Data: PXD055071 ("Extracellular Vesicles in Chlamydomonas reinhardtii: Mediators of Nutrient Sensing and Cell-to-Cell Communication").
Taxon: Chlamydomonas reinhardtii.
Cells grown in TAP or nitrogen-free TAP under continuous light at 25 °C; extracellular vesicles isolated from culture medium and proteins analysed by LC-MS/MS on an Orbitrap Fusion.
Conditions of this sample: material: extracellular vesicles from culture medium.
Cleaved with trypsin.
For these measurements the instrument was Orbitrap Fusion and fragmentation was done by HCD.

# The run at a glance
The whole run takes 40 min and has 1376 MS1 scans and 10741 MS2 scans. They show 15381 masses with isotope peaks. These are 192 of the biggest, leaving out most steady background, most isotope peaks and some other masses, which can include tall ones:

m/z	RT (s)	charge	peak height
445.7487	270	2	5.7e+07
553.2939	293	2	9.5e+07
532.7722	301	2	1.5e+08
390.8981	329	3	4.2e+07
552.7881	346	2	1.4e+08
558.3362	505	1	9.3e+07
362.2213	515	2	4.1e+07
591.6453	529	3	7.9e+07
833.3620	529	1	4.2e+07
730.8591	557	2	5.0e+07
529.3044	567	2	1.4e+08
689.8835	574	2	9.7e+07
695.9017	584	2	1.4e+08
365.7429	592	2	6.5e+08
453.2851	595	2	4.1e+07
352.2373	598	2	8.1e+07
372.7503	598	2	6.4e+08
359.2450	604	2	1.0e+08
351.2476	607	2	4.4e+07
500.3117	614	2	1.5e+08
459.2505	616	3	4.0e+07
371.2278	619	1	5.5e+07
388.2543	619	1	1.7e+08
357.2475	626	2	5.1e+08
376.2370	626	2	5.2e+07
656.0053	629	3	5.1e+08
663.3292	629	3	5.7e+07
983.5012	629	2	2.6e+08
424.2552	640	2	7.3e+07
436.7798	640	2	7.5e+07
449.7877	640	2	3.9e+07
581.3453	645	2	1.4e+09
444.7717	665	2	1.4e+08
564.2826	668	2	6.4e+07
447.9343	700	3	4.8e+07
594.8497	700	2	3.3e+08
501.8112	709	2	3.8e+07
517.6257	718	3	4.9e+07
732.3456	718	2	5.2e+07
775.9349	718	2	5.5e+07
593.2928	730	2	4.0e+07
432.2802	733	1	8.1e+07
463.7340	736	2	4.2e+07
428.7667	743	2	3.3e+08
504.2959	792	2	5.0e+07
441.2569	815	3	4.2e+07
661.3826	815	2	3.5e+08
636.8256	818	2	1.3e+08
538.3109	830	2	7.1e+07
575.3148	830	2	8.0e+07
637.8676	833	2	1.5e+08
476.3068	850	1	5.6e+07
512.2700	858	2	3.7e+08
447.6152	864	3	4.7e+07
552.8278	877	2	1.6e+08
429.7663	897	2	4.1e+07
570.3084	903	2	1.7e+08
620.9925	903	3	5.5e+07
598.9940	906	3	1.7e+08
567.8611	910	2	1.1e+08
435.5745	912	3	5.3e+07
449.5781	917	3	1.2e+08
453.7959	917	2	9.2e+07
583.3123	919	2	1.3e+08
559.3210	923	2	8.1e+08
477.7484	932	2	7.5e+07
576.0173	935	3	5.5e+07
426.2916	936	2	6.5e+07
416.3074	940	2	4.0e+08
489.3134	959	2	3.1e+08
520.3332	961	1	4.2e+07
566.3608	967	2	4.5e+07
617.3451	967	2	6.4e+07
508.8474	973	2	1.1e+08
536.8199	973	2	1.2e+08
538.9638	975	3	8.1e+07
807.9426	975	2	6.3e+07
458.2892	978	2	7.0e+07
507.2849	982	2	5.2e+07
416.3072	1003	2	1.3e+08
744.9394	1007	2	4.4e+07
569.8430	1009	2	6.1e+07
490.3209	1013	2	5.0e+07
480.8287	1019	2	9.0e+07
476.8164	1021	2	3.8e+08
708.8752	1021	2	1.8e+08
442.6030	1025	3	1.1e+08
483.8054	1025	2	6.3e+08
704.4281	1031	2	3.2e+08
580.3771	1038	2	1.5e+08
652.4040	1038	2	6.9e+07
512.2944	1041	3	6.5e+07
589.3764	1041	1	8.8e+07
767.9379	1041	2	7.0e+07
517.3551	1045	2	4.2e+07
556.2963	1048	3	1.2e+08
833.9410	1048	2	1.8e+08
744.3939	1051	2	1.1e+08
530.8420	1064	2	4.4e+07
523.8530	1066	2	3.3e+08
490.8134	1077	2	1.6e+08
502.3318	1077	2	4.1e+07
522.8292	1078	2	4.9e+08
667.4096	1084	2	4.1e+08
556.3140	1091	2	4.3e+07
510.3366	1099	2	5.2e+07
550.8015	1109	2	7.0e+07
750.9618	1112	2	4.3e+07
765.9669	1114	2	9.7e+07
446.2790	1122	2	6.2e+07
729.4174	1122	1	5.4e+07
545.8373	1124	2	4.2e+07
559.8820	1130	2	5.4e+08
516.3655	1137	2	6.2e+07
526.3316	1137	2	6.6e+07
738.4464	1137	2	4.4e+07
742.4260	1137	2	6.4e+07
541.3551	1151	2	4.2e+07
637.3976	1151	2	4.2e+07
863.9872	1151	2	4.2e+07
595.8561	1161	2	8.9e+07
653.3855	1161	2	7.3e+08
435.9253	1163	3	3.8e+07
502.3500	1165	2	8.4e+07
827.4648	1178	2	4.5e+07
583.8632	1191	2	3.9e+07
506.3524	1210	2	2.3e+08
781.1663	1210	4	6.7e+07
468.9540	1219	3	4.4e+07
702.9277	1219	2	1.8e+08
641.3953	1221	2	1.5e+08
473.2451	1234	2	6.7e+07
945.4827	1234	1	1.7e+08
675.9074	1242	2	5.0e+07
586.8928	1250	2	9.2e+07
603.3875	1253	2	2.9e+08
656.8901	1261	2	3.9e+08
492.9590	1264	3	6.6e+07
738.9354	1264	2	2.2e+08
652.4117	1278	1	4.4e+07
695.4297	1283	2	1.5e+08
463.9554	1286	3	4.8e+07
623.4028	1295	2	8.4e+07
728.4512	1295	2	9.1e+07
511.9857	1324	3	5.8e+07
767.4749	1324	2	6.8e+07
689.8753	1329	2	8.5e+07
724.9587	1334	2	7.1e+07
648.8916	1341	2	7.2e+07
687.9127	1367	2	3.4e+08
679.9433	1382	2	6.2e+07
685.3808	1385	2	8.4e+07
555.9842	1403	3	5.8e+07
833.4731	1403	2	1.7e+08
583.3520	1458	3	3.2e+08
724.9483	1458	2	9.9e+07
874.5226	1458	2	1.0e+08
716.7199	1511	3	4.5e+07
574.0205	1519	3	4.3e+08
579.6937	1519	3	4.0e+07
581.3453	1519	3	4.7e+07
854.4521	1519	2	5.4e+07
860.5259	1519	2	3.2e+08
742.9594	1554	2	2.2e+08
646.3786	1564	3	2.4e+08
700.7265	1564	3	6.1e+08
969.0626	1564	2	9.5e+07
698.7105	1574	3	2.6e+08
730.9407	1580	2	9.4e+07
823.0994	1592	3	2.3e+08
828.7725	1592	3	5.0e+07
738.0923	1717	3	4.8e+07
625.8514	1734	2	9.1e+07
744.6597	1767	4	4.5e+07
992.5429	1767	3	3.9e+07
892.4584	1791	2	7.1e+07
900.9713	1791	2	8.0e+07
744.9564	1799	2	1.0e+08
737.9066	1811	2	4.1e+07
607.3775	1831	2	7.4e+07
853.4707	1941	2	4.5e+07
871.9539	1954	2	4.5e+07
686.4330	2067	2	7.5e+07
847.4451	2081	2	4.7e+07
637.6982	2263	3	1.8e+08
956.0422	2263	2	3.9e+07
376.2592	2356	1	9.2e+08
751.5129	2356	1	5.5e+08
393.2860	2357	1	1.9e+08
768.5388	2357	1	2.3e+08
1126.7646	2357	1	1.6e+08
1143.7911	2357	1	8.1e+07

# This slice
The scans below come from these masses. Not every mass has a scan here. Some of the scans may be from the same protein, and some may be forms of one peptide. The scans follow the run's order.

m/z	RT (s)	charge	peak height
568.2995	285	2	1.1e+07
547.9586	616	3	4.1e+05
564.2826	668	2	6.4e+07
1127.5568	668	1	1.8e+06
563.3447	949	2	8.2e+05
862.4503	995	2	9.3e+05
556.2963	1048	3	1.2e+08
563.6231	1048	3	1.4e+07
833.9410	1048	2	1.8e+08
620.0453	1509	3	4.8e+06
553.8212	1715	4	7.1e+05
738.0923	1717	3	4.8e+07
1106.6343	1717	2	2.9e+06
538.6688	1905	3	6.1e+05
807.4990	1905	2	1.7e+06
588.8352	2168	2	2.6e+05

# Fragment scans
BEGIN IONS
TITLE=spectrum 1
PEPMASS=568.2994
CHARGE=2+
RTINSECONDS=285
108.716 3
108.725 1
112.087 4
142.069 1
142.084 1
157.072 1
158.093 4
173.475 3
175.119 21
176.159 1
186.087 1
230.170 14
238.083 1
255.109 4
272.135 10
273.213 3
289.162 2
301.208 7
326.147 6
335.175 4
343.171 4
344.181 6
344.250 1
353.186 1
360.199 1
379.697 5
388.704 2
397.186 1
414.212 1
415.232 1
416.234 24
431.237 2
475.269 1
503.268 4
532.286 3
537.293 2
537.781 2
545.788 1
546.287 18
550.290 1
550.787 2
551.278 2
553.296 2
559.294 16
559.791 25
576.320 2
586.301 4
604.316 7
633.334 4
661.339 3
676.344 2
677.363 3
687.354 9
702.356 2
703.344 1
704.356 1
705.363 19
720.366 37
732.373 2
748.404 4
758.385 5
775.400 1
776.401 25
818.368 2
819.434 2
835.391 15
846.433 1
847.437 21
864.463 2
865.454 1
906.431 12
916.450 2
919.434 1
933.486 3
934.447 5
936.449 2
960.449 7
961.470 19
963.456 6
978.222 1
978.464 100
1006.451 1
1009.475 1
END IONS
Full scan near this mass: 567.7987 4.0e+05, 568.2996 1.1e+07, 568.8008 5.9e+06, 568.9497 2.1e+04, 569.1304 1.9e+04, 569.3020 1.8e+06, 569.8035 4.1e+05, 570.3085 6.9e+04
Suggested sequence: (+229.16)-ADSTTAANR
Confidence: 0.99
From: Uncharacterized protein (CHLRE_18g750047v5, A0A2K3CNK7)
Peak labels: 720.366 [y7+], 776.401 [b6+], 559.791 [precursor-NH3++], 416.234 [b2+], 847.437 [b7+], 175.119 [y1+], 705.363 [b5+], 559.294 [precursor-H2O++], 835.391 [y8+], 230.170 [intact tag], 272.135 [y2-NH3+], 687.354 [b5-H2O+], 301.208 [b1+], 604.316 [b4+], 758.385 [b6-H2O+], 633.334 [y6+], 343.171 [y3-NH3+], 503.268 [b3+], 158.093 [y1-NH3+], 112.087 [imm(R-NH3)], 748.404 [a6+], 586.301 [b4-H2O+], 273.213 [a1+], 532.286 [y5+], 576.320 [a4+], 431.237 [y4+], 818.368 [y8-NH3+], 702.356 [y7-H2O+], 289.162 [y2+], 360.199 [y3+], 414.212 [y4-NH3+], 475.269 [a3+], 703.344 [y7-NH3+], 186.087 [int. AN]

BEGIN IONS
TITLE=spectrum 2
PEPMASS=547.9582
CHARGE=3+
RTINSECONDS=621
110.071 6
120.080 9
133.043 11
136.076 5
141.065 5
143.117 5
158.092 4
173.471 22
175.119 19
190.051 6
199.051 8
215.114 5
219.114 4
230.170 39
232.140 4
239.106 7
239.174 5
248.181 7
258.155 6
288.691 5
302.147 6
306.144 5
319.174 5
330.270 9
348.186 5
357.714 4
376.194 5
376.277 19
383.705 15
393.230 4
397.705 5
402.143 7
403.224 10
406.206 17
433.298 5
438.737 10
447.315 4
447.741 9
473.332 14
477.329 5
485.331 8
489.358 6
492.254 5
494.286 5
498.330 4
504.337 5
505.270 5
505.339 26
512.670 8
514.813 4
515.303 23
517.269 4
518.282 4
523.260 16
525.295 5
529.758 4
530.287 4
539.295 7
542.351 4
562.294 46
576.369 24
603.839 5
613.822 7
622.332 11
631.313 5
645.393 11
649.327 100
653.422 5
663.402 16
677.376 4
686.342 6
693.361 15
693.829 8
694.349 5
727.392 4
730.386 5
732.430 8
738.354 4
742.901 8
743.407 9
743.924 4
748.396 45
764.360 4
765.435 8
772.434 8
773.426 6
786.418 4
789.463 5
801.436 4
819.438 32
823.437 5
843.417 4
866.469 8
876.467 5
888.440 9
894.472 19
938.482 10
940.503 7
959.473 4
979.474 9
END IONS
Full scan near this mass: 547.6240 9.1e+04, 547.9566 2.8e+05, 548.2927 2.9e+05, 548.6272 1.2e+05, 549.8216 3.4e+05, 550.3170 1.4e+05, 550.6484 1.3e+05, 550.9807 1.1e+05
Suggested sequence: K(+229.16)FASC(+57.02)AVSGVSSGR
Confidence: 0.95
From: Uncharacterized protein (CHLRE_18g750047v5, A0A2K3CNK7)
Peak labels: 649.327 [y7+], 562.294 [y6+], 748.396 [y8+], 230.170 [intact tag], 819.438 [y9+], 505.339 [b2+], 576.369 [b3+], 175.119 [y1+], 894.472 [b6+], 406.206 [y4+], 663.402 [b4+], 133.043 [imm(C(cam))], 645.393 [b4-H2O+], 438.737 [b6-H2O++], 330.270 [a1+], 120.080 [imm(F)], 447.741 [b6++], 979.474 [y10+], 302.147 [y3-NH3+], 505.270 [y5+], 730.386 [y8-H2O+], 876.467 [b6-H2O+], 215.114 [y2-NH3+], 823.437 [b5+], 319.174 [y3+], 288.691 [b3++], 631.313 [y7-H2O+], 306.144 [int. FAS], 232.140 [y2+], 801.436 [y9-H2O+], 158.092 [y1-NH3+], 219.114 [int. FA]

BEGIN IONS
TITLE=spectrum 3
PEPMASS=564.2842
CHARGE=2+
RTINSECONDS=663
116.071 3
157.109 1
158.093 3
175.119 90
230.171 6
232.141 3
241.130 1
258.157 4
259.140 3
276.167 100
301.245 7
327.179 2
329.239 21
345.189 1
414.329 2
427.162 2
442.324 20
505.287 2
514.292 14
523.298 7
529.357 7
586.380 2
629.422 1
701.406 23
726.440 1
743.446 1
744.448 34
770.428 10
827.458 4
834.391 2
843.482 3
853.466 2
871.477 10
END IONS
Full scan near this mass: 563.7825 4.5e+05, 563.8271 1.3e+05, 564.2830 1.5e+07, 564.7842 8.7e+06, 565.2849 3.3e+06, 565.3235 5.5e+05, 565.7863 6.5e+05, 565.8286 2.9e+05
Suggested sequence: (+229.16)-VLSGDC(+47.98)TR
Confidence: 0.90
From: Uncharacterized protein (CHLRE_18g750047v5, A0A2K3CNK7)
Peak labels: 276.167 [y2+], 175.119 [y1+], 701.406 [b5+], 329.239 [b1+], 442.324 [b2+], 529.357 [b3+], 301.245 [a1+], 230.171 [intact tag], 258.157 [y2-H2O+], 158.093 [y1-NH3+], 259.140 [y2-NH3+], 586.380 [b4+], 427.162 [y3+], 834.391 [b6-H2O+], 414.329 [a2+], 157.109 [y1-H2O+]

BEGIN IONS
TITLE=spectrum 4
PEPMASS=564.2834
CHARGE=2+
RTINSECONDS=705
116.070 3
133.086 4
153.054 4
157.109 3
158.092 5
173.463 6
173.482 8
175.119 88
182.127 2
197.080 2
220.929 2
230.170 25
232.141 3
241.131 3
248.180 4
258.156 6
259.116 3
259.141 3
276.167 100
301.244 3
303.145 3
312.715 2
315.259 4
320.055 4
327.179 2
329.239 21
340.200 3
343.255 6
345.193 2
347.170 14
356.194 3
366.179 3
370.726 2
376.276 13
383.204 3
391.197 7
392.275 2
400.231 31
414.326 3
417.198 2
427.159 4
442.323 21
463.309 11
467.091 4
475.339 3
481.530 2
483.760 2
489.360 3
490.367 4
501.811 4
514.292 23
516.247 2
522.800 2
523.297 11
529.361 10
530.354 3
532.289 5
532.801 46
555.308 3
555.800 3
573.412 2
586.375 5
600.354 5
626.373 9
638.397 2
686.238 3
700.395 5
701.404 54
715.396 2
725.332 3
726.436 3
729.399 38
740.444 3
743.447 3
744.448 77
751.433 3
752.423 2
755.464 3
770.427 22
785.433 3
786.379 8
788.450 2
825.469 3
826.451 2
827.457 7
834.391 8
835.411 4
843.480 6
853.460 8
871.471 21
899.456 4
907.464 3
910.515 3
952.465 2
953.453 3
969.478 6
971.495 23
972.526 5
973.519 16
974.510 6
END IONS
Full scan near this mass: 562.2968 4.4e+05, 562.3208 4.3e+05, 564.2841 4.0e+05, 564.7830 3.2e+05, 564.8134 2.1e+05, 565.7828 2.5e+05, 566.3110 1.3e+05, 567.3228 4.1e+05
Same precursor as scan 3. The peaks in common include scan 3's b1+, b2+, b3+, b4+, b5+, y1+, y2+ and y3+.
Suggested sequence: (+229.16)-VLSGDC(+47.98)TR
Confidence: 0.90
From: Uncharacterized protein (CHLRE_18g750047v5, A0A2K3CNK7)
Peak labels: 276.167 [y2+], 175.119 [y1+], 701.404 [b5+], 230.170 [intact tag], 329.239 [b1+], 442.323 [b2+], 529.361 [b3+], 834.391 [b6-H2O+], 258.156 [y2-H2O+], 586.375 [b4+], 158.092 [y1-NH3+], 427.159 [y3+], 301.244 [a1+], 259.141 [y2-NH3+], 686.238 [y6+], 414.326 [a2+], 157.109 [y1-H2O+], 953.453 [b7+]

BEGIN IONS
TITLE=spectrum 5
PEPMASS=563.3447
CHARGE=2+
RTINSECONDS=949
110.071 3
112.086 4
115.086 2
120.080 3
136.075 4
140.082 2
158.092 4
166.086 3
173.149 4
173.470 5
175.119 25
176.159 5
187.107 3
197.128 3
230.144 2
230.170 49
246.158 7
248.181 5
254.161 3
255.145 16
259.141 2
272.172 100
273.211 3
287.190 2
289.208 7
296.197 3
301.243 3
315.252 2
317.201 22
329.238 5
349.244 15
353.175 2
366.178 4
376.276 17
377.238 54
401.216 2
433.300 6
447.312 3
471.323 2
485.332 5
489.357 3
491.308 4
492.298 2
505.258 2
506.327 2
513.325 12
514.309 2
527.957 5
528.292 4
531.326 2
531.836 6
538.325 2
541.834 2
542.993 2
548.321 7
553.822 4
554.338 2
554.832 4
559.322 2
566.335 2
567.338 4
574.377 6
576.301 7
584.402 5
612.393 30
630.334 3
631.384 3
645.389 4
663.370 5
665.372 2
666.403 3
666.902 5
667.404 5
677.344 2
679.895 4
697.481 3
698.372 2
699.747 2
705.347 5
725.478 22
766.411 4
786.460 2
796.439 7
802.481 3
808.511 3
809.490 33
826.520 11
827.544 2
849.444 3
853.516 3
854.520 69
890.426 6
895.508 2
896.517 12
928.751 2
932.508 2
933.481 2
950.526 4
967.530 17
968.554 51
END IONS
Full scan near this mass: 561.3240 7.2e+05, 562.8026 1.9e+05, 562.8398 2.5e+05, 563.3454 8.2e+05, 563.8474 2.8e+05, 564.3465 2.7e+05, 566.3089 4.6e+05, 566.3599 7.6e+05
Suggested sequence: (+229.16)-SPVVIEPR
Confidence: 0.98
From: Uncharacterized protein (CHLRE_18g750047v5, A0A2K3CNK7)
Peak labels: 272.172 [y2+], 854.520 [b6+], 230.170 [intact tag], 809.490 [y7+], 612.393 [b4+], 175.119 [y1+], 725.478 [b5+], 317.201 [b1+], 255.145 [y2-NH3+], 513.325 [b3+], 826.520 [a6+], 289.208 [a1+], 584.402 [a4+], 485.332 [a3+], 554.832 [precursor-NH3++], 158.092 [y1-NH3+], 112.086 [imm(R-NH3)], 197.128 [int. PV], 296.197 [int. PVV], 254.161 [y2-H2O+], 697.481 [a5+], 554.338 [precursor-H2O++], 538.325 [int. PVVIE], 401.216 [y3+]

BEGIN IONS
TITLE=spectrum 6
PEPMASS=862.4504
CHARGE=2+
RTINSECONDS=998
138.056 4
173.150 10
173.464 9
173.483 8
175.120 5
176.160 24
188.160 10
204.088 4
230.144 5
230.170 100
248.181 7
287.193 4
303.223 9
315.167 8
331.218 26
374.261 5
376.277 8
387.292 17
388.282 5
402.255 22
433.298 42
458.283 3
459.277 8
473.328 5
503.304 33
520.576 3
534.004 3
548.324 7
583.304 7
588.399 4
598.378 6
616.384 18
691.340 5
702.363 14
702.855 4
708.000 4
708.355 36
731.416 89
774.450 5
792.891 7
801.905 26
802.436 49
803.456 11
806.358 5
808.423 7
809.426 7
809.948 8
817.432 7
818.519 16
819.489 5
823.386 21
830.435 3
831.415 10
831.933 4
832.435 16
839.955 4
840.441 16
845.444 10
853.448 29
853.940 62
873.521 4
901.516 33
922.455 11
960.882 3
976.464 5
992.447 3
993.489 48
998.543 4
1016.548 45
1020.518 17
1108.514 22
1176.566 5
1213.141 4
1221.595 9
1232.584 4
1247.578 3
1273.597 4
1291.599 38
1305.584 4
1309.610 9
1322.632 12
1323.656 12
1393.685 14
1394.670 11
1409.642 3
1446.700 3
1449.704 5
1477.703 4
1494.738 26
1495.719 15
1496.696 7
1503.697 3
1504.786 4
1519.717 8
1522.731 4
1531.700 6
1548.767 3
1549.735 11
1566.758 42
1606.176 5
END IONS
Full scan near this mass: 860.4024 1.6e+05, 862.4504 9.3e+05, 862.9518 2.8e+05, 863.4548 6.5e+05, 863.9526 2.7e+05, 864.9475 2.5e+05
Suggested sequence: (+229.16)-TATLDAVDC(+57.02)D(+57.02)K(+229.16)
Confidence: 0.90
From: Uncharacterized protein (CHLRE_18g750047v5, A0A2K3CNK7)
Peak labels: 230.170 [intact tag], 731.416 [b5+], 853.940 [precursor-NH3++], 993.489 [y6+], 1016.548 [b8+], 708.355 [y3+], 901.516 [b7+], 503.304 [b3+], 853.448 [precursor-H2O++], 331.218 [b1+], 1108.514 [y7+], 402.255 [b2+], 823.386 [y4+], 616.384 [b4+], 1393.685 [y10+], 1322.632 [y9+], 922.455 [y5+], 1221.595 [y8+], 303.223 [a1+], 376.277 [y1+], 548.324 [y2+], 598.378 [b4-H2O+], 806.358 [y4-NH3+], 976.464 [y6-NH3+], 1176.566 [b9+], 374.261 [a2+], 691.340 [y3-NH3+], 873.521 [a7+], 998.543 [b8-H2O+]

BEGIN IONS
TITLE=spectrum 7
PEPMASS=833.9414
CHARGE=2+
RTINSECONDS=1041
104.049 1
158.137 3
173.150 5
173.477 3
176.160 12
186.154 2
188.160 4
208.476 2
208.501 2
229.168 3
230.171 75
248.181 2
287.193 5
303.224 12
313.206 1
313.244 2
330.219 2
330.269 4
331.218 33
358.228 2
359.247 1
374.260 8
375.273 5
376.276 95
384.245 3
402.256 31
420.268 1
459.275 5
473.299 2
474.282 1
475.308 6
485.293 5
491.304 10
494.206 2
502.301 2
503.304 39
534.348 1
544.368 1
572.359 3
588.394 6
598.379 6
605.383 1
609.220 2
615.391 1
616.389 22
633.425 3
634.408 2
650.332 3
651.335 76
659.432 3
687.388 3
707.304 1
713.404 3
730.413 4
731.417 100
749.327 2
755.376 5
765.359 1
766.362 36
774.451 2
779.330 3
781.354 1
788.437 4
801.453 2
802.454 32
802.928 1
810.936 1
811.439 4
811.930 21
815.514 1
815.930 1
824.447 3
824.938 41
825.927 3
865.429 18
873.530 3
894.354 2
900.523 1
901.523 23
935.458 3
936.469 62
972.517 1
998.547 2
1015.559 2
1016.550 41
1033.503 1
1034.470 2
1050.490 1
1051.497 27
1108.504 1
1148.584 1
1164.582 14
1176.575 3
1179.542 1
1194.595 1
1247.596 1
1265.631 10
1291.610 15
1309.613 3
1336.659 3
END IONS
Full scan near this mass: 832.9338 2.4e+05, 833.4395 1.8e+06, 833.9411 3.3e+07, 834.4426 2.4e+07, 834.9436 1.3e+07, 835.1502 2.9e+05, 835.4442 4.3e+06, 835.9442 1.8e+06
Against scan 6, this peptide measures about 57.02 Da lighter. Shared peaks include scan 6's b2+, b3+, b4+, b5+, b7+, b8+, b9+ and y1+. Moved by the same mass: scan 6's y2+ to 491.304, y3+ to 651.335, y4+ to 766.362, y5+ to 865.429, y6+ to 936.469.
Suggested sequence: (+229.16)-TATLDAVDC(+57.02)DK(+229.16)
Confidence: 0.99
From: Uncharacterized protein (CHLRE_18g750047v5, A0A2K3CNK7)
Peak labels: 731.417 [b5+], 376.276 [y1+], 651.335 [y3+], 230.171 [intact tag], 936.469 [y6+], 824.938 [precursor-H2O++], 1016.550 [b8+], 503.304 [b3+], 766.362 [y4+], 331.218 [b1+], 802.454 [b6+], 402.256 [b2+], 1051.497 [y7+], 901.523 [b7+], 616.389 [b4+], 865.429 [y5+], 1291.610 [b10+], 1164.582 [y8+], 303.224 [a1+], 491.304 [y2+], 1265.631 [y9+], 374.260 [a2+], 588.394 [a4+], 475.308 [a3+], 598.379 [b4-H2O+], 485.293 [b3-H2O+], 1336.659 [y10+], 873.530 [a7+], 713.404 [b5-H2O+], 384.245 [b2-H2O+], 1176.575 [b9+], 1034.470 [y7-NH3+], 998.547 [b8-H2O+], 1148.584 [a9+], 474.282 [y2-NH3+], 359.247 [y1-NH3+]

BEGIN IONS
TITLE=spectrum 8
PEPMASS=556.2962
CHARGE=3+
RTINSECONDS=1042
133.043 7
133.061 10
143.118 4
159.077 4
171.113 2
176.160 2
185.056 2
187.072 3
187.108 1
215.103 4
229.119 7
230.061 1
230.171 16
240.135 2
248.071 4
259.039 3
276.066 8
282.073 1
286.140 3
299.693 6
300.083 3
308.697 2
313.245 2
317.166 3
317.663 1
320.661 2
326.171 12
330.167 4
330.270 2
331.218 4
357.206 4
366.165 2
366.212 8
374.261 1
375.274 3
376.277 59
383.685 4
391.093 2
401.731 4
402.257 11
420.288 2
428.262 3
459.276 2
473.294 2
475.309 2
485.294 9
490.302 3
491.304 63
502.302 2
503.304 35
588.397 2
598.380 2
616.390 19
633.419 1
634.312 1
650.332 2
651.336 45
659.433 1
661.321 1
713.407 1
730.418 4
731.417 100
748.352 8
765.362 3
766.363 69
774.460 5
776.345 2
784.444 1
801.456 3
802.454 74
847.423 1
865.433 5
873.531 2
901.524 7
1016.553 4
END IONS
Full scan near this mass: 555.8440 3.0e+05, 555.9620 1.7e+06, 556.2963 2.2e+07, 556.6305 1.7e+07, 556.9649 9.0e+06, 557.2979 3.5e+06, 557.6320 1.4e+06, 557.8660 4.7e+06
Same neutral mass as scan 7, at another charge and at about the same time. The peaks in common include that scan's b6+, b7+, b8+, y1+, y2+, y3+, y4+ and y5+.
Suggested sequence: (+229.16)-TATLDAVDC(+57.02)DK(+229.16)
Confidence: 0.99
From: Uncharacterized protein (CHLRE_18g750047v5, A0A2K3CNK7)
Peak labels: 731.417 [b5+], 802.454 [b6+], 766.363 [y4+], 491.304 [y2+], 376.277 [y1+], 651.336 [y3+], 503.304 [b3+], 616.390 [b4+], 230.171 [intact tag], 326.171 [y3++], 402.257 [b2+], 485.294 [b3-H2O+], 276.066 [int. DC(+57.02)], 748.352 [y4-H2O+], 133.043 [imm(C(cam))], 901.524 [b7+], 229.119 [int. LD], 865.433 [y5+], 774.460 [a6+], 1016.553 [b8+], 331.218 [b1+], 215.103 [int. VD], 248.071 [int. DC(+57.02)-CO], 383.685 [y4++], 143.118 [int. AV-CO], 159.077 [int. DA-CO], 330.167 [int. TLD], 286.140 [int. DAV], 317.166 [y3-H2O++], 187.072 [int. DA], 588.397 [a4+], 171.113 [int. AV], 598.380 [b4-H2O+], 391.093 [int. DC(+57.02)D], 873.531 [a7+], 473.294 [y2-H2O+], 475.309 [a3+], 187.108 [int. VD-CO], 713.407 [b5-H2O+], 847.423 [y5-H2O+], 784.444 [b6-H2O+], 634.312 [y3-NH3+], 374.261 [a2+]

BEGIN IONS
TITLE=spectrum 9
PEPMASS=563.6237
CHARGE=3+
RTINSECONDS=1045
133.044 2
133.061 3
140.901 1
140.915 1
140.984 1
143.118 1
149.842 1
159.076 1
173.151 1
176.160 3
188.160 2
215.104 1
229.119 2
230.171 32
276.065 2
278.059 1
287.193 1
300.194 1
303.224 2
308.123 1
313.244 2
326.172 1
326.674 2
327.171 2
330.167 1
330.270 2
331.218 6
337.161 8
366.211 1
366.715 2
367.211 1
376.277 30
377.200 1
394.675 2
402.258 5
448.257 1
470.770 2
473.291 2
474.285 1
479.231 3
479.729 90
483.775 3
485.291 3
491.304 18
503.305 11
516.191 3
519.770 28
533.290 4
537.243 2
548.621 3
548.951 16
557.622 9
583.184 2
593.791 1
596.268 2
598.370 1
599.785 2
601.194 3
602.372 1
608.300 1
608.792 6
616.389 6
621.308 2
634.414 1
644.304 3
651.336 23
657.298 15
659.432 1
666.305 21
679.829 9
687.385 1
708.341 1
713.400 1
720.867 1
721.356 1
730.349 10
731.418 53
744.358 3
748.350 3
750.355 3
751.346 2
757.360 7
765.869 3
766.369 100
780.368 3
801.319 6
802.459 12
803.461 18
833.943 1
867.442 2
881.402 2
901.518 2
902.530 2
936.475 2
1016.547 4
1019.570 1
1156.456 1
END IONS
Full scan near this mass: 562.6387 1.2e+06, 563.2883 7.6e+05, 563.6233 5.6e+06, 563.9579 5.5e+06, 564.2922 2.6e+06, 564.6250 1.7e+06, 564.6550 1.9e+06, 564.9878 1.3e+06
Relative to scan 7, the neutral mass is about 21.98 Da heavier. Recurring here: scan 7's b3+, b4+, b5+, b6+, b7+, y1+, y2+ and y3+.
Suggested sequence: (+229.16)-TATLDAVDC(+57.02)DK(+229.16), carrying a sodium ion in place of a proton (+21.982 Da) at an undetermined site
Confidence: 0.90
From: Uncharacterized protein (CHLRE_18g750047v5, A0A2K3CNK7)
Peak labels: 479.729 [y6++], 731.418 [b5+], 230.171 [intact tag], 376.277 [y1+], 651.336 [y3+], 491.304 [y2+], 802.459 [b6+], 503.305 [b3+], 557.622 [precursor-H2O+++], 679.829 [y10++], 331.218 [b1+], 616.389 [b4+], 402.258 [b2+], 644.304 [y9++], 485.291 [b3-H2O+], 394.675 [y4++], 473.291 [y2-H2O+], 303.224 [a1+], 537.243 [y7++], 229.119 [int. LD], 276.065 [int. C(+57.02)D], 133.044 [imm(C(cam))], 901.518 [b7+], 326.172 [y3++], 593.791 [y8++], 713.400 [b5-H2O+], 330.167 [int. TLD], 308.123 [int. AVD(+21.98)]

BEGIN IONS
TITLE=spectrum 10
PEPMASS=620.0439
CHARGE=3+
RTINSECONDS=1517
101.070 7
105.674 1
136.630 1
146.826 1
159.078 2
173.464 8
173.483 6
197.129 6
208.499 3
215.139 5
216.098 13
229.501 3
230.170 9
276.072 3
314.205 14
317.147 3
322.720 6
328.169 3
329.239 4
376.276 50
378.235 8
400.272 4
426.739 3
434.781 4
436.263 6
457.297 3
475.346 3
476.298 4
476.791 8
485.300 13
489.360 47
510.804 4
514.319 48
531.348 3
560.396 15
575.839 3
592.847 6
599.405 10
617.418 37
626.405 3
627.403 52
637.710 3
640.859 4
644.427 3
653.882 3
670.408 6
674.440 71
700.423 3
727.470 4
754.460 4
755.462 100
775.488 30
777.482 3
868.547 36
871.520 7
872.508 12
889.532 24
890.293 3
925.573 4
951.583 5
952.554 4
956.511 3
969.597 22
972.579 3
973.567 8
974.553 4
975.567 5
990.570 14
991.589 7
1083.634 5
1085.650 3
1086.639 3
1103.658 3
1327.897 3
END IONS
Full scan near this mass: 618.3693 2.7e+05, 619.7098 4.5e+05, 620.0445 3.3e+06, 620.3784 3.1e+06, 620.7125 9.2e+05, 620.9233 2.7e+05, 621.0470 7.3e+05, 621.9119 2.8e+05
Suggested sequence: (+229.16)-VAGGLQLTNTGGALK(+229.16)
Confidence: 0.99
From: Uncharacterized protein (CHLRE_18g750047v5, A0A2K3CNK7)
Peak labels: 755.462 [b6+], 674.440 [y5+], 627.403 [b5+], 376.276 [y1+], 514.319 [b4+], 489.360 [y2+], 617.418 [y4+], 868.547 [b7+], 775.488 [y6+], 889.532 [y7+], 969.597 [b8+], 560.396 [y3+], 990.570 [y8+], 216.098 [int. TN], 872.508 [y7-NH3+], 599.405 [y4-H2O+], 230.170 [intact tag], 101.070 [imm(Q)], 871.520 [y7-H2O+], 197.129 [int. LT-H2O], 436.263 [y7-H2O++], 215.139 [int. LT], 1083.634 [b9+], 951.583 [b8-H2O+], 727.470 [a6+], 400.272 [b2+], 329.239 [b1+], 1103.658 [y9+], 1086.639 [y9-NH3+], 317.147 [int. TNT], 457.297 [b3+], 1085.650 [y9-H2O+], 159.078 [int. TG]

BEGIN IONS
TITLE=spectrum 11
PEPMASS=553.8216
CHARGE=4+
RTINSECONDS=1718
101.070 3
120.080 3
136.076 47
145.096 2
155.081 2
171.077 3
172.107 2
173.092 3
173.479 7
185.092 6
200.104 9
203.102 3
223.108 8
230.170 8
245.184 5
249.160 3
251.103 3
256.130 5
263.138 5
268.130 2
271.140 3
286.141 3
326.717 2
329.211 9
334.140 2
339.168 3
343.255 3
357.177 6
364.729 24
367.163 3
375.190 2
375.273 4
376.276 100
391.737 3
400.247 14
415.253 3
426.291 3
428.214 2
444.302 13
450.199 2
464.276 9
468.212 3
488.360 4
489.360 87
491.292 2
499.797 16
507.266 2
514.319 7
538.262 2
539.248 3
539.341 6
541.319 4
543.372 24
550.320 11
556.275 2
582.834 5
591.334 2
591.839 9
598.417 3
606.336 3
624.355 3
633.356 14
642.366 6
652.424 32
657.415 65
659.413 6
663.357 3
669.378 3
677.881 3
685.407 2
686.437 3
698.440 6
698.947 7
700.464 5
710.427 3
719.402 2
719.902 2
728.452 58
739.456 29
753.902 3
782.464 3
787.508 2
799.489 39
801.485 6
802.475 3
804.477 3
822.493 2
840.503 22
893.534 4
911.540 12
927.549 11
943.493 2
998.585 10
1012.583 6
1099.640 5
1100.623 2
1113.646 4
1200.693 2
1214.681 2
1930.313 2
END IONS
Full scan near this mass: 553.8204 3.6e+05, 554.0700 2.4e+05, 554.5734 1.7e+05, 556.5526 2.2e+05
Suggested sequence: (+229.16)-LTVNAAQATTTATSYLK(+229.16)
Confidence: 0.99
From: Uncharacterized protein (CHLRE_18g750047v5, A0A2K3CNK7)
Peak labels: 376.276 [y1+], 489.360 [y2+], 657.415 [b4+], 728.452 [b5+], 136.076 [imm(Y)], 799.489 [b6+], 652.424 [y3+], 739.456 [y4+], 543.372 [b3+], 840.503 [y5+], 444.302 [b2+], 911.540 [y6+], 927.549 [b7+], 998.585 [b8+], 200.104 [int. AQ], 230.170 [intact tag], 223.108 [int. SY-CO], 1012.583 [y7+], 185.092 [int. TT-H2O], 245.184 [y2++], 1099.640 [b9+], 893.534 [y6-H2O+], 1113.646 [y8+], 343.255 [b1+], 101.070 [imm(Q)], 782.464 [b6-NH3+], 251.103 [int. SY], 173.092 [int. AT], 426.291 [b2-H2O+], 203.102 [int. TT], 271.140 [int. AAQ], 822.493 [y5-H2O+], 1214.681 [y9+], 326.717 [y3++], 145.096 [int. AT-CO], 375.190 [int. ATTT], 155.081 [int. AT-H2O], 172.107 [int. AQ-CO]

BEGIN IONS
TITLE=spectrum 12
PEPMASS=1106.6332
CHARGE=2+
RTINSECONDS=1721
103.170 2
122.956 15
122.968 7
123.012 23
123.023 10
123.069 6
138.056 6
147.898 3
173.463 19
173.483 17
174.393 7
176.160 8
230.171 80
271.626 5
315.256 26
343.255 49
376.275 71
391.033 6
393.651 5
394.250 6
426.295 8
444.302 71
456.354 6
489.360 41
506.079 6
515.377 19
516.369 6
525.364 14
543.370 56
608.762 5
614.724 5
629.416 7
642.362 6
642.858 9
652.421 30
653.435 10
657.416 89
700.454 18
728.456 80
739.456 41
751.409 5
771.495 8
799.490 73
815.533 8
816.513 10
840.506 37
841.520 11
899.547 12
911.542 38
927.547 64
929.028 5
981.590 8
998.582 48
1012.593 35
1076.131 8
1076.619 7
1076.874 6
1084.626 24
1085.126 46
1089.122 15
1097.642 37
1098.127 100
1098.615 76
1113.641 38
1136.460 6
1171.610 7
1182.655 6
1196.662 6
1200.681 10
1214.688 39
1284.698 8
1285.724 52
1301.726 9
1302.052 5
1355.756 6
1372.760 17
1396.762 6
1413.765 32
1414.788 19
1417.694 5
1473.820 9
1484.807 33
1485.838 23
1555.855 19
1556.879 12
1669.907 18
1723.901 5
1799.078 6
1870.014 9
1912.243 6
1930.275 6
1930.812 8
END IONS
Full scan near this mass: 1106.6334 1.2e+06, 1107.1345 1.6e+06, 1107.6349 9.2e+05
Same neutral mass as scan 11, at another charge and at about the same time. Recurring here: scan 11's y2+, y3+, y4+, y5+, y6+, y7+, y8+ and y9+.
Suggested sequence: (+229.16)-LTVNAAQATTTATSYLK(+229.16)
Confidence: 0.99
From: Uncharacterized protein (CHLRE_18g750047v5, A0A2K3CNK7)
Peak labels: 1098.127 [precursor-NH3++], 657.416 [b4+], 230.171 [intact tag], 728.456 [b5+], 799.490 [b6+], 444.302 [b2+], 376.275 [y1+], 927.547 [b7+], 543.370 [b3+], 1285.724 [y10+], 343.255 [b1+], 998.582 [b8+], 489.360 [y2+], 739.456 [y4+], 1214.688 [y9+], 1113.641 [y8+], 911.542 [y6+], 840.506 [y5+], 1097.642 [precursor-H2O++], 1012.593 [y7+], 1484.807 [y12+], 1413.765 [y11+], 652.421 [y3+], 315.256 [a1+], 515.377 [a3+], 1555.855 [y13+], 700.454 [a5+], 1669.907 [y14+], 1372.760 [b12+], 525.364 [b3-H2O+], 899.547 [a7+], 1200.681 [b10+], 1473.820 [b13+], 1870.014 [y16+], 1301.726 [b11+], 1284.698 [b11-NH3+], 426.295 [b2-H2O+], 771.495 [a6+], 629.416 [a4+], 1355.756 [b12-NH3+], 1396.762 [y11-NH3+], 1182.655 [b10-H2O+], 1196.662 [y9-H2O+], 1723.901 [b15+]

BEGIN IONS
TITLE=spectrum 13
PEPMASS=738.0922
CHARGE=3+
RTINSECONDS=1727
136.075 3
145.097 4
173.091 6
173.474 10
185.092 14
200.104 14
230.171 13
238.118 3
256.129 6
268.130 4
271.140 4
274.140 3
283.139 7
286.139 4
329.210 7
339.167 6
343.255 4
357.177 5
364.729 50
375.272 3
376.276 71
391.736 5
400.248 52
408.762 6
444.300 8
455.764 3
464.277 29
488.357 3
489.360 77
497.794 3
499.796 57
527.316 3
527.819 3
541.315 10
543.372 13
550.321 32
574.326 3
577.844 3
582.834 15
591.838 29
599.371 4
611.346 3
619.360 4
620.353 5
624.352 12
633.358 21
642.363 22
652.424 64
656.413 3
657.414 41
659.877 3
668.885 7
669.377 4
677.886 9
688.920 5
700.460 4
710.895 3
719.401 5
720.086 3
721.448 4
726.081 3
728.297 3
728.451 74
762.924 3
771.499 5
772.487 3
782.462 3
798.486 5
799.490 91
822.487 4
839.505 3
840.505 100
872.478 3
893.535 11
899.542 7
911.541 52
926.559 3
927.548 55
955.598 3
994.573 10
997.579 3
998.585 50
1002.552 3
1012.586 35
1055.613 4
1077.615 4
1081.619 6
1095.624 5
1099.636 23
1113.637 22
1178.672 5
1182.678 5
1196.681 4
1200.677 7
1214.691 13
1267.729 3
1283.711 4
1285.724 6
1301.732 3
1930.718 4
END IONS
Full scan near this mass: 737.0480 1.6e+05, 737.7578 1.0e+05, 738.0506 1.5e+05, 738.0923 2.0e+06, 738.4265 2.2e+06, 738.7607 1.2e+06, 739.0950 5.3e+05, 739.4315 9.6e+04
Same neutral mass as scan 11, in a different charge state and at about the same time. The peaks in common include that scan's y1+, y2+, y3+, y5+, y6+, y7+, y8+ and y9+.
Suggested sequence: (+229.16)-LTVNAAQATTTATSYLK(+229.16)
Confidence: 0.99
From: Uncharacterized protein (CHLRE_18g750047v5, A0A2K3CNK7)
Peak labels: 840.505 [y5+], 799.490 [b6+], 489.360 [y2+], 728.451 [b5+], 376.276 [y1+], 652.424 [y3+], 927.548 [b7+], 911.541 [y6+], 998.585 [b8+], 657.414 [b4+], 1012.586 [y7+], 1099.636 [b9+], 1113.637 [y8+], 200.104 [int. AQ], 1214.691 [y9+], 230.171 [intact tag], 543.372 [b3+], 893.535 [y6-H2O+], 994.573 [y7-H2O+], 444.300 [b2+], 1200.677 [b10+], 1285.724 [y10+], 173.091 [int. AT], 256.129 [int. ATT-H2O], 1081.619 [b9-H2O+], 1095.624 [y8-H2O+], 771.499 [a6+], 1182.678 [b10-H2O+], 700.460 [a5+], 343.255 [b1+], 1196.681 [y9-H2O+], 271.140 [int. AAQ], 1283.711 [b11-H2O+], 721.448 [y4-H2O+], 145.097 [int. AT-CO], 822.487 [y5-H2O+], 782.462 [b6-NH3+], 274.140 [int. ATT], 497.794 [y7-H2O++], 136.075 [imm(Y)], 1301.732 [b11+]

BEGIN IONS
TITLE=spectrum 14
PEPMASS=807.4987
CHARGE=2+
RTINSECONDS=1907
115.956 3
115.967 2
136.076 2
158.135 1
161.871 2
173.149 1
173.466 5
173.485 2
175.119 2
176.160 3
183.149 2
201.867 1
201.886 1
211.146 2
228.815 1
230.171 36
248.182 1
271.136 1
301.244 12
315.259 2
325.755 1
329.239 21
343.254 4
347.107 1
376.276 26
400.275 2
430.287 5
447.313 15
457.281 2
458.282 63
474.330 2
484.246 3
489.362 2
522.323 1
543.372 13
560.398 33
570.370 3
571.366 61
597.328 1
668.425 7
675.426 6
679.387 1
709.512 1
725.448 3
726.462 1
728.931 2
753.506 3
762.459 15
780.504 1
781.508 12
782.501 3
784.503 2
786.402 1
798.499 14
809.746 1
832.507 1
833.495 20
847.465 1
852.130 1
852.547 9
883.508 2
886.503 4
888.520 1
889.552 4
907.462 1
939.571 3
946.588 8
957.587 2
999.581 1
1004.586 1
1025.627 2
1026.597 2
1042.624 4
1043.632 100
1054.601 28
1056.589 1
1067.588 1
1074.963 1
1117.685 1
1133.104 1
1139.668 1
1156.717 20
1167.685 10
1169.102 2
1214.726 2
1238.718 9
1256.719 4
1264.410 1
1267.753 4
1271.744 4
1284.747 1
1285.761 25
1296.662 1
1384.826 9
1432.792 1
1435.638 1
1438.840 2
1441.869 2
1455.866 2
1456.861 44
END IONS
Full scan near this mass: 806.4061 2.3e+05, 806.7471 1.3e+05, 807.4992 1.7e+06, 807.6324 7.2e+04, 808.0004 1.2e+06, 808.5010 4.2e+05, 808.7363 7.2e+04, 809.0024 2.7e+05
Suggested sequence: (+229.16)-VQ(+0.98)LPIASDLAK(+229.16)
Confidence: 0.99
From: Uncharacterized protein (CHLRE_18g750047v5, A0A2K3CNK7)
Peak labels: 1043.632 [y8+], 458.282 [b2+], 571.366 [b3+], 230.171 [intact tag], 560.398 [y3+], 1054.601 [b8+], 376.276 [y1+], 1285.761 [y10+], 329.239 [b1+], 1156.717 [y9+], 833.495 [y6+], 447.313 [y2+], 762.459 [y5+], 798.499 [precursor-H2O++], 543.372 [a3+], 781.508 [b5+], 301.244 [a1+], 1167.685 [b9+], 852.547 [b6+], 1238.718 [b10+], 946.588 [y7+], 668.425 [b4+], 675.426 [y4+], 430.287 [a2+], 1267.753 [y10-H2O+], 753.506 [a5+], 939.571 [b7+], 1025.627 [y8-H2O+], 183.149 [int. LP-CO], 1026.597 [y8-NH3+], 211.146 [int. LP], 522.323 [y8++], 597.328 [int. PIASDL]

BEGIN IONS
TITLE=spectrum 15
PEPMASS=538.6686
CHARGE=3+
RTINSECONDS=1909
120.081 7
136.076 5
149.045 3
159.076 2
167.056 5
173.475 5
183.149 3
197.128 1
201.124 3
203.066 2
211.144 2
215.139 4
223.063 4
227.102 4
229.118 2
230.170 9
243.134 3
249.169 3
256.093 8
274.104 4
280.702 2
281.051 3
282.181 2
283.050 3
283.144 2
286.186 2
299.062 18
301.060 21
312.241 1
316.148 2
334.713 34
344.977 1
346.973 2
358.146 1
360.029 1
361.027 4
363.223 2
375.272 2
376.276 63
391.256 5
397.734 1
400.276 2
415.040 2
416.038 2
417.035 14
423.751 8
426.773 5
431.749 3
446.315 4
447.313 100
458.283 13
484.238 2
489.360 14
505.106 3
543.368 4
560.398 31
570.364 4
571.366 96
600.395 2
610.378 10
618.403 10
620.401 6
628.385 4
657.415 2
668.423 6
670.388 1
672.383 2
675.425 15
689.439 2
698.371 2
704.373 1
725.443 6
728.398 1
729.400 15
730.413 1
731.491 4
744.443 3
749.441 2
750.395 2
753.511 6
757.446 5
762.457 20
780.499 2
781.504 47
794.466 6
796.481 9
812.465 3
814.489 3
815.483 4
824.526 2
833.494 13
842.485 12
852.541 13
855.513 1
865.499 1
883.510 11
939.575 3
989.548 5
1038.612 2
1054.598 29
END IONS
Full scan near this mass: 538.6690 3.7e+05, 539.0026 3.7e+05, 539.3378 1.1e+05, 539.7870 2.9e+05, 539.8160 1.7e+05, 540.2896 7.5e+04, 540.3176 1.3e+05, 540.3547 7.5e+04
The same neutral mass as scan 14, in a different charge state and at about the same time. Recurring here: scan 14's b7+, b8+, y1+, y2+, y3+, y4+, y5+ and y6+.
Suggested sequence: (+229.16)-VQ(+0.98)LPIASDLAK(+229.16)
Confidence: 0.98
From: Uncharacterized protein (CHLRE_18g750047v5, A0A2K3CNK7)
Peak labels: 447.313 [y2+], 571.366 [b3+], 376.276 [y1+], 781.504 [b5+], 560.398 [y3+], 1054.598 [b8+], 762.457 [y5+], 675.425 [y4+], 833.494 [y6+], 458.283 [b2+], 852.541 [b6+], 230.170 [intact tag], 256.093 [int. ASD-H2O], 668.423 [b4+], 753.511 [a5+], 815.483 [y6-H2O+], 215.139 [int. Q(+0.98)L-CO], 274.104 [int. ASD], 543.368 [a3+], 201.124 [int. DL-CO], 183.149 [int. LP-CO], 243.134 [int. Q(+0.98)L], 744.443 [y5-H2O+], 939.575 [b7+], 282.181 [int. PIA], 203.066 [int. SD], 484.238 [int. PIASD], 211.144 [int. LP], 280.702 [y3++], 657.415 [y4-H2O+], 229.118 [int. DL], 159.076 [int. AS]

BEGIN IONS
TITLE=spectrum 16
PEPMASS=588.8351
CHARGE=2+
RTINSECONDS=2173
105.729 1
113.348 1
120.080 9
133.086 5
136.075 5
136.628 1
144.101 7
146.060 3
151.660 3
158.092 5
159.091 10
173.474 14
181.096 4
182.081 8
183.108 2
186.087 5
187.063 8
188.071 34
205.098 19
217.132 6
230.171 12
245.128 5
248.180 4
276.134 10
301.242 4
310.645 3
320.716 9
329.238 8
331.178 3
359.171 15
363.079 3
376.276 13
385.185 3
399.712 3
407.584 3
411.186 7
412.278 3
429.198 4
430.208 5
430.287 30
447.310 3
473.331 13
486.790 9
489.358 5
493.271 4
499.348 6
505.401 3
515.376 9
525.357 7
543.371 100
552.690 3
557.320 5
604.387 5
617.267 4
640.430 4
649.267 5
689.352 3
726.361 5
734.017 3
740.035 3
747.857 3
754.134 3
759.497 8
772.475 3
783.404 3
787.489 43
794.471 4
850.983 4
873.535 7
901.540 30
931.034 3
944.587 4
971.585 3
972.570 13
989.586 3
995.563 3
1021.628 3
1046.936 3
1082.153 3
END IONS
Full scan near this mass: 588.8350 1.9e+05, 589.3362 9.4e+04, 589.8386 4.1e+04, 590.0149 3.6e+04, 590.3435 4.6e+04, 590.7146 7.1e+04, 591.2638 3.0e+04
Suggested sequence: (+229.16)-VTLPFNAW
Confidence: 0.99
From: Uncharacterized protein (CHLRE_18g750047v5, A0A2K3CNK7)
Peak labels: 543.371 [b3+], 787.489 [b5+], 901.540 [b6+], 430.287 [b2+], 205.098 [y1+], 359.171 [int. PFN], 972.570 [b7+], 230.171 [intact tag], 276.134 [y2+], 159.091 [imm(W)], 515.376 [a3+], 120.080 [imm(F)], 759.497 [a5+], 329.238 [b1+], 525.357 [b3-H2O+], 873.535 [a6+], 217.132 [int. PF-CO], 430.208 [int. PFNA], 245.128 [int. PF], 158.092 [int. NA-CO], 186.087 [int. NA], 617.267 [y5-NH3+], 640.430 [b4+], 301.242 [a1+], 412.278 [b2-H2O+]

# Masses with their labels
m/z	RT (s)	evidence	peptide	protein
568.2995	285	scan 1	(+229.16)-ADSTTAANR	Uncharacterized protein (A0A2K3CNK7)
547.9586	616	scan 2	K(+229.16)FASC(+57.02)AVSGVSSGR	Uncharacterized protein (A0A2K3CNK7)
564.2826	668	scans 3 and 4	(+229.16)-VLSGDC(+47.98)TR	Uncharacterized protein (A0A2K3CNK7)
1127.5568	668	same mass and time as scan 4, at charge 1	(+229.16)-VLSGDC(+47.98)TR	Uncharacterized protein (A0A2K3CNK7)
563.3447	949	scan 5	(+229.16)-SPVVIEPR	Uncharacterized protein (A0A2K3CNK7)
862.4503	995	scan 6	(+229.16)-TATLDAVDC(+57.02)D(+57.02)K(+229.16)	Uncharacterized protein (A0A2K3CNK7)
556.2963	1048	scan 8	(+229.16)-TATLDAVDC(+57.02)DK(+229.16)	Uncharacterized protein (A0A2K3CNK7)
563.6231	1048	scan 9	(+229.16)-TATLDAVDC(+57.02)DK(+229.16) and a sodium ion in place of a proton (+21.982 Da), position not fixed by the fragments	Uncharacterized protein (A0A2K3CNK7)
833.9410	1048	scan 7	(+229.16)-TATLDAVDC(+57.02)DK(+229.16)	Uncharacterized protein (A0A2K3CNK7)
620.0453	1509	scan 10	(+229.16)-VAGGLQLTNTGGALK(+229.16)	Uncharacterized protein (A0A2K3CNK7)
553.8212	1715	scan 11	(+229.16)-LTVNAAQATTTATSYLK(+229.16)	Uncharacterized protein (A0A2K3CNK7)
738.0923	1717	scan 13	(+229.16)-LTVNAAQATTTATSYLK(+229.16)	Uncharacterized protein (A0A2K3CNK7)
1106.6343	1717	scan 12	(+229.16)-LTVNAAQATTTATSYLK(+229.16)	Uncharacterized protein (A0A2K3CNK7)
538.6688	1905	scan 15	(+229.16)-VQ(+0.98)LPIASDLAK(+229.16)	Uncharacterized protein (A0A2K3CNK7)
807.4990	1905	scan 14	(+229.16)-VQ(+0.98)LPIASDLAK(+229.16)	Uncharacterized protein (A0A2K3CNK7)
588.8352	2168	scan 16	(+229.16)-VTLPFNAW	Uncharacterized protein (A0A2K3CNK7)

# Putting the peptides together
- Scans 1, 2, 3, 4, 5, 6, 7, 8, 9, 10, 11, 12, 13, 14, 15 and 16: 9 peptides of Uncharacterized protein (CHLRE_18g750047v5, A0A2K3CNK7). These scans cover residues 1345-1358, 1794-1801, 2031-2045, 2352-2368, 2485-2493, 2527-2537, 2760-2770, 2862-2869 and 3134-3141 of its 4534 residues.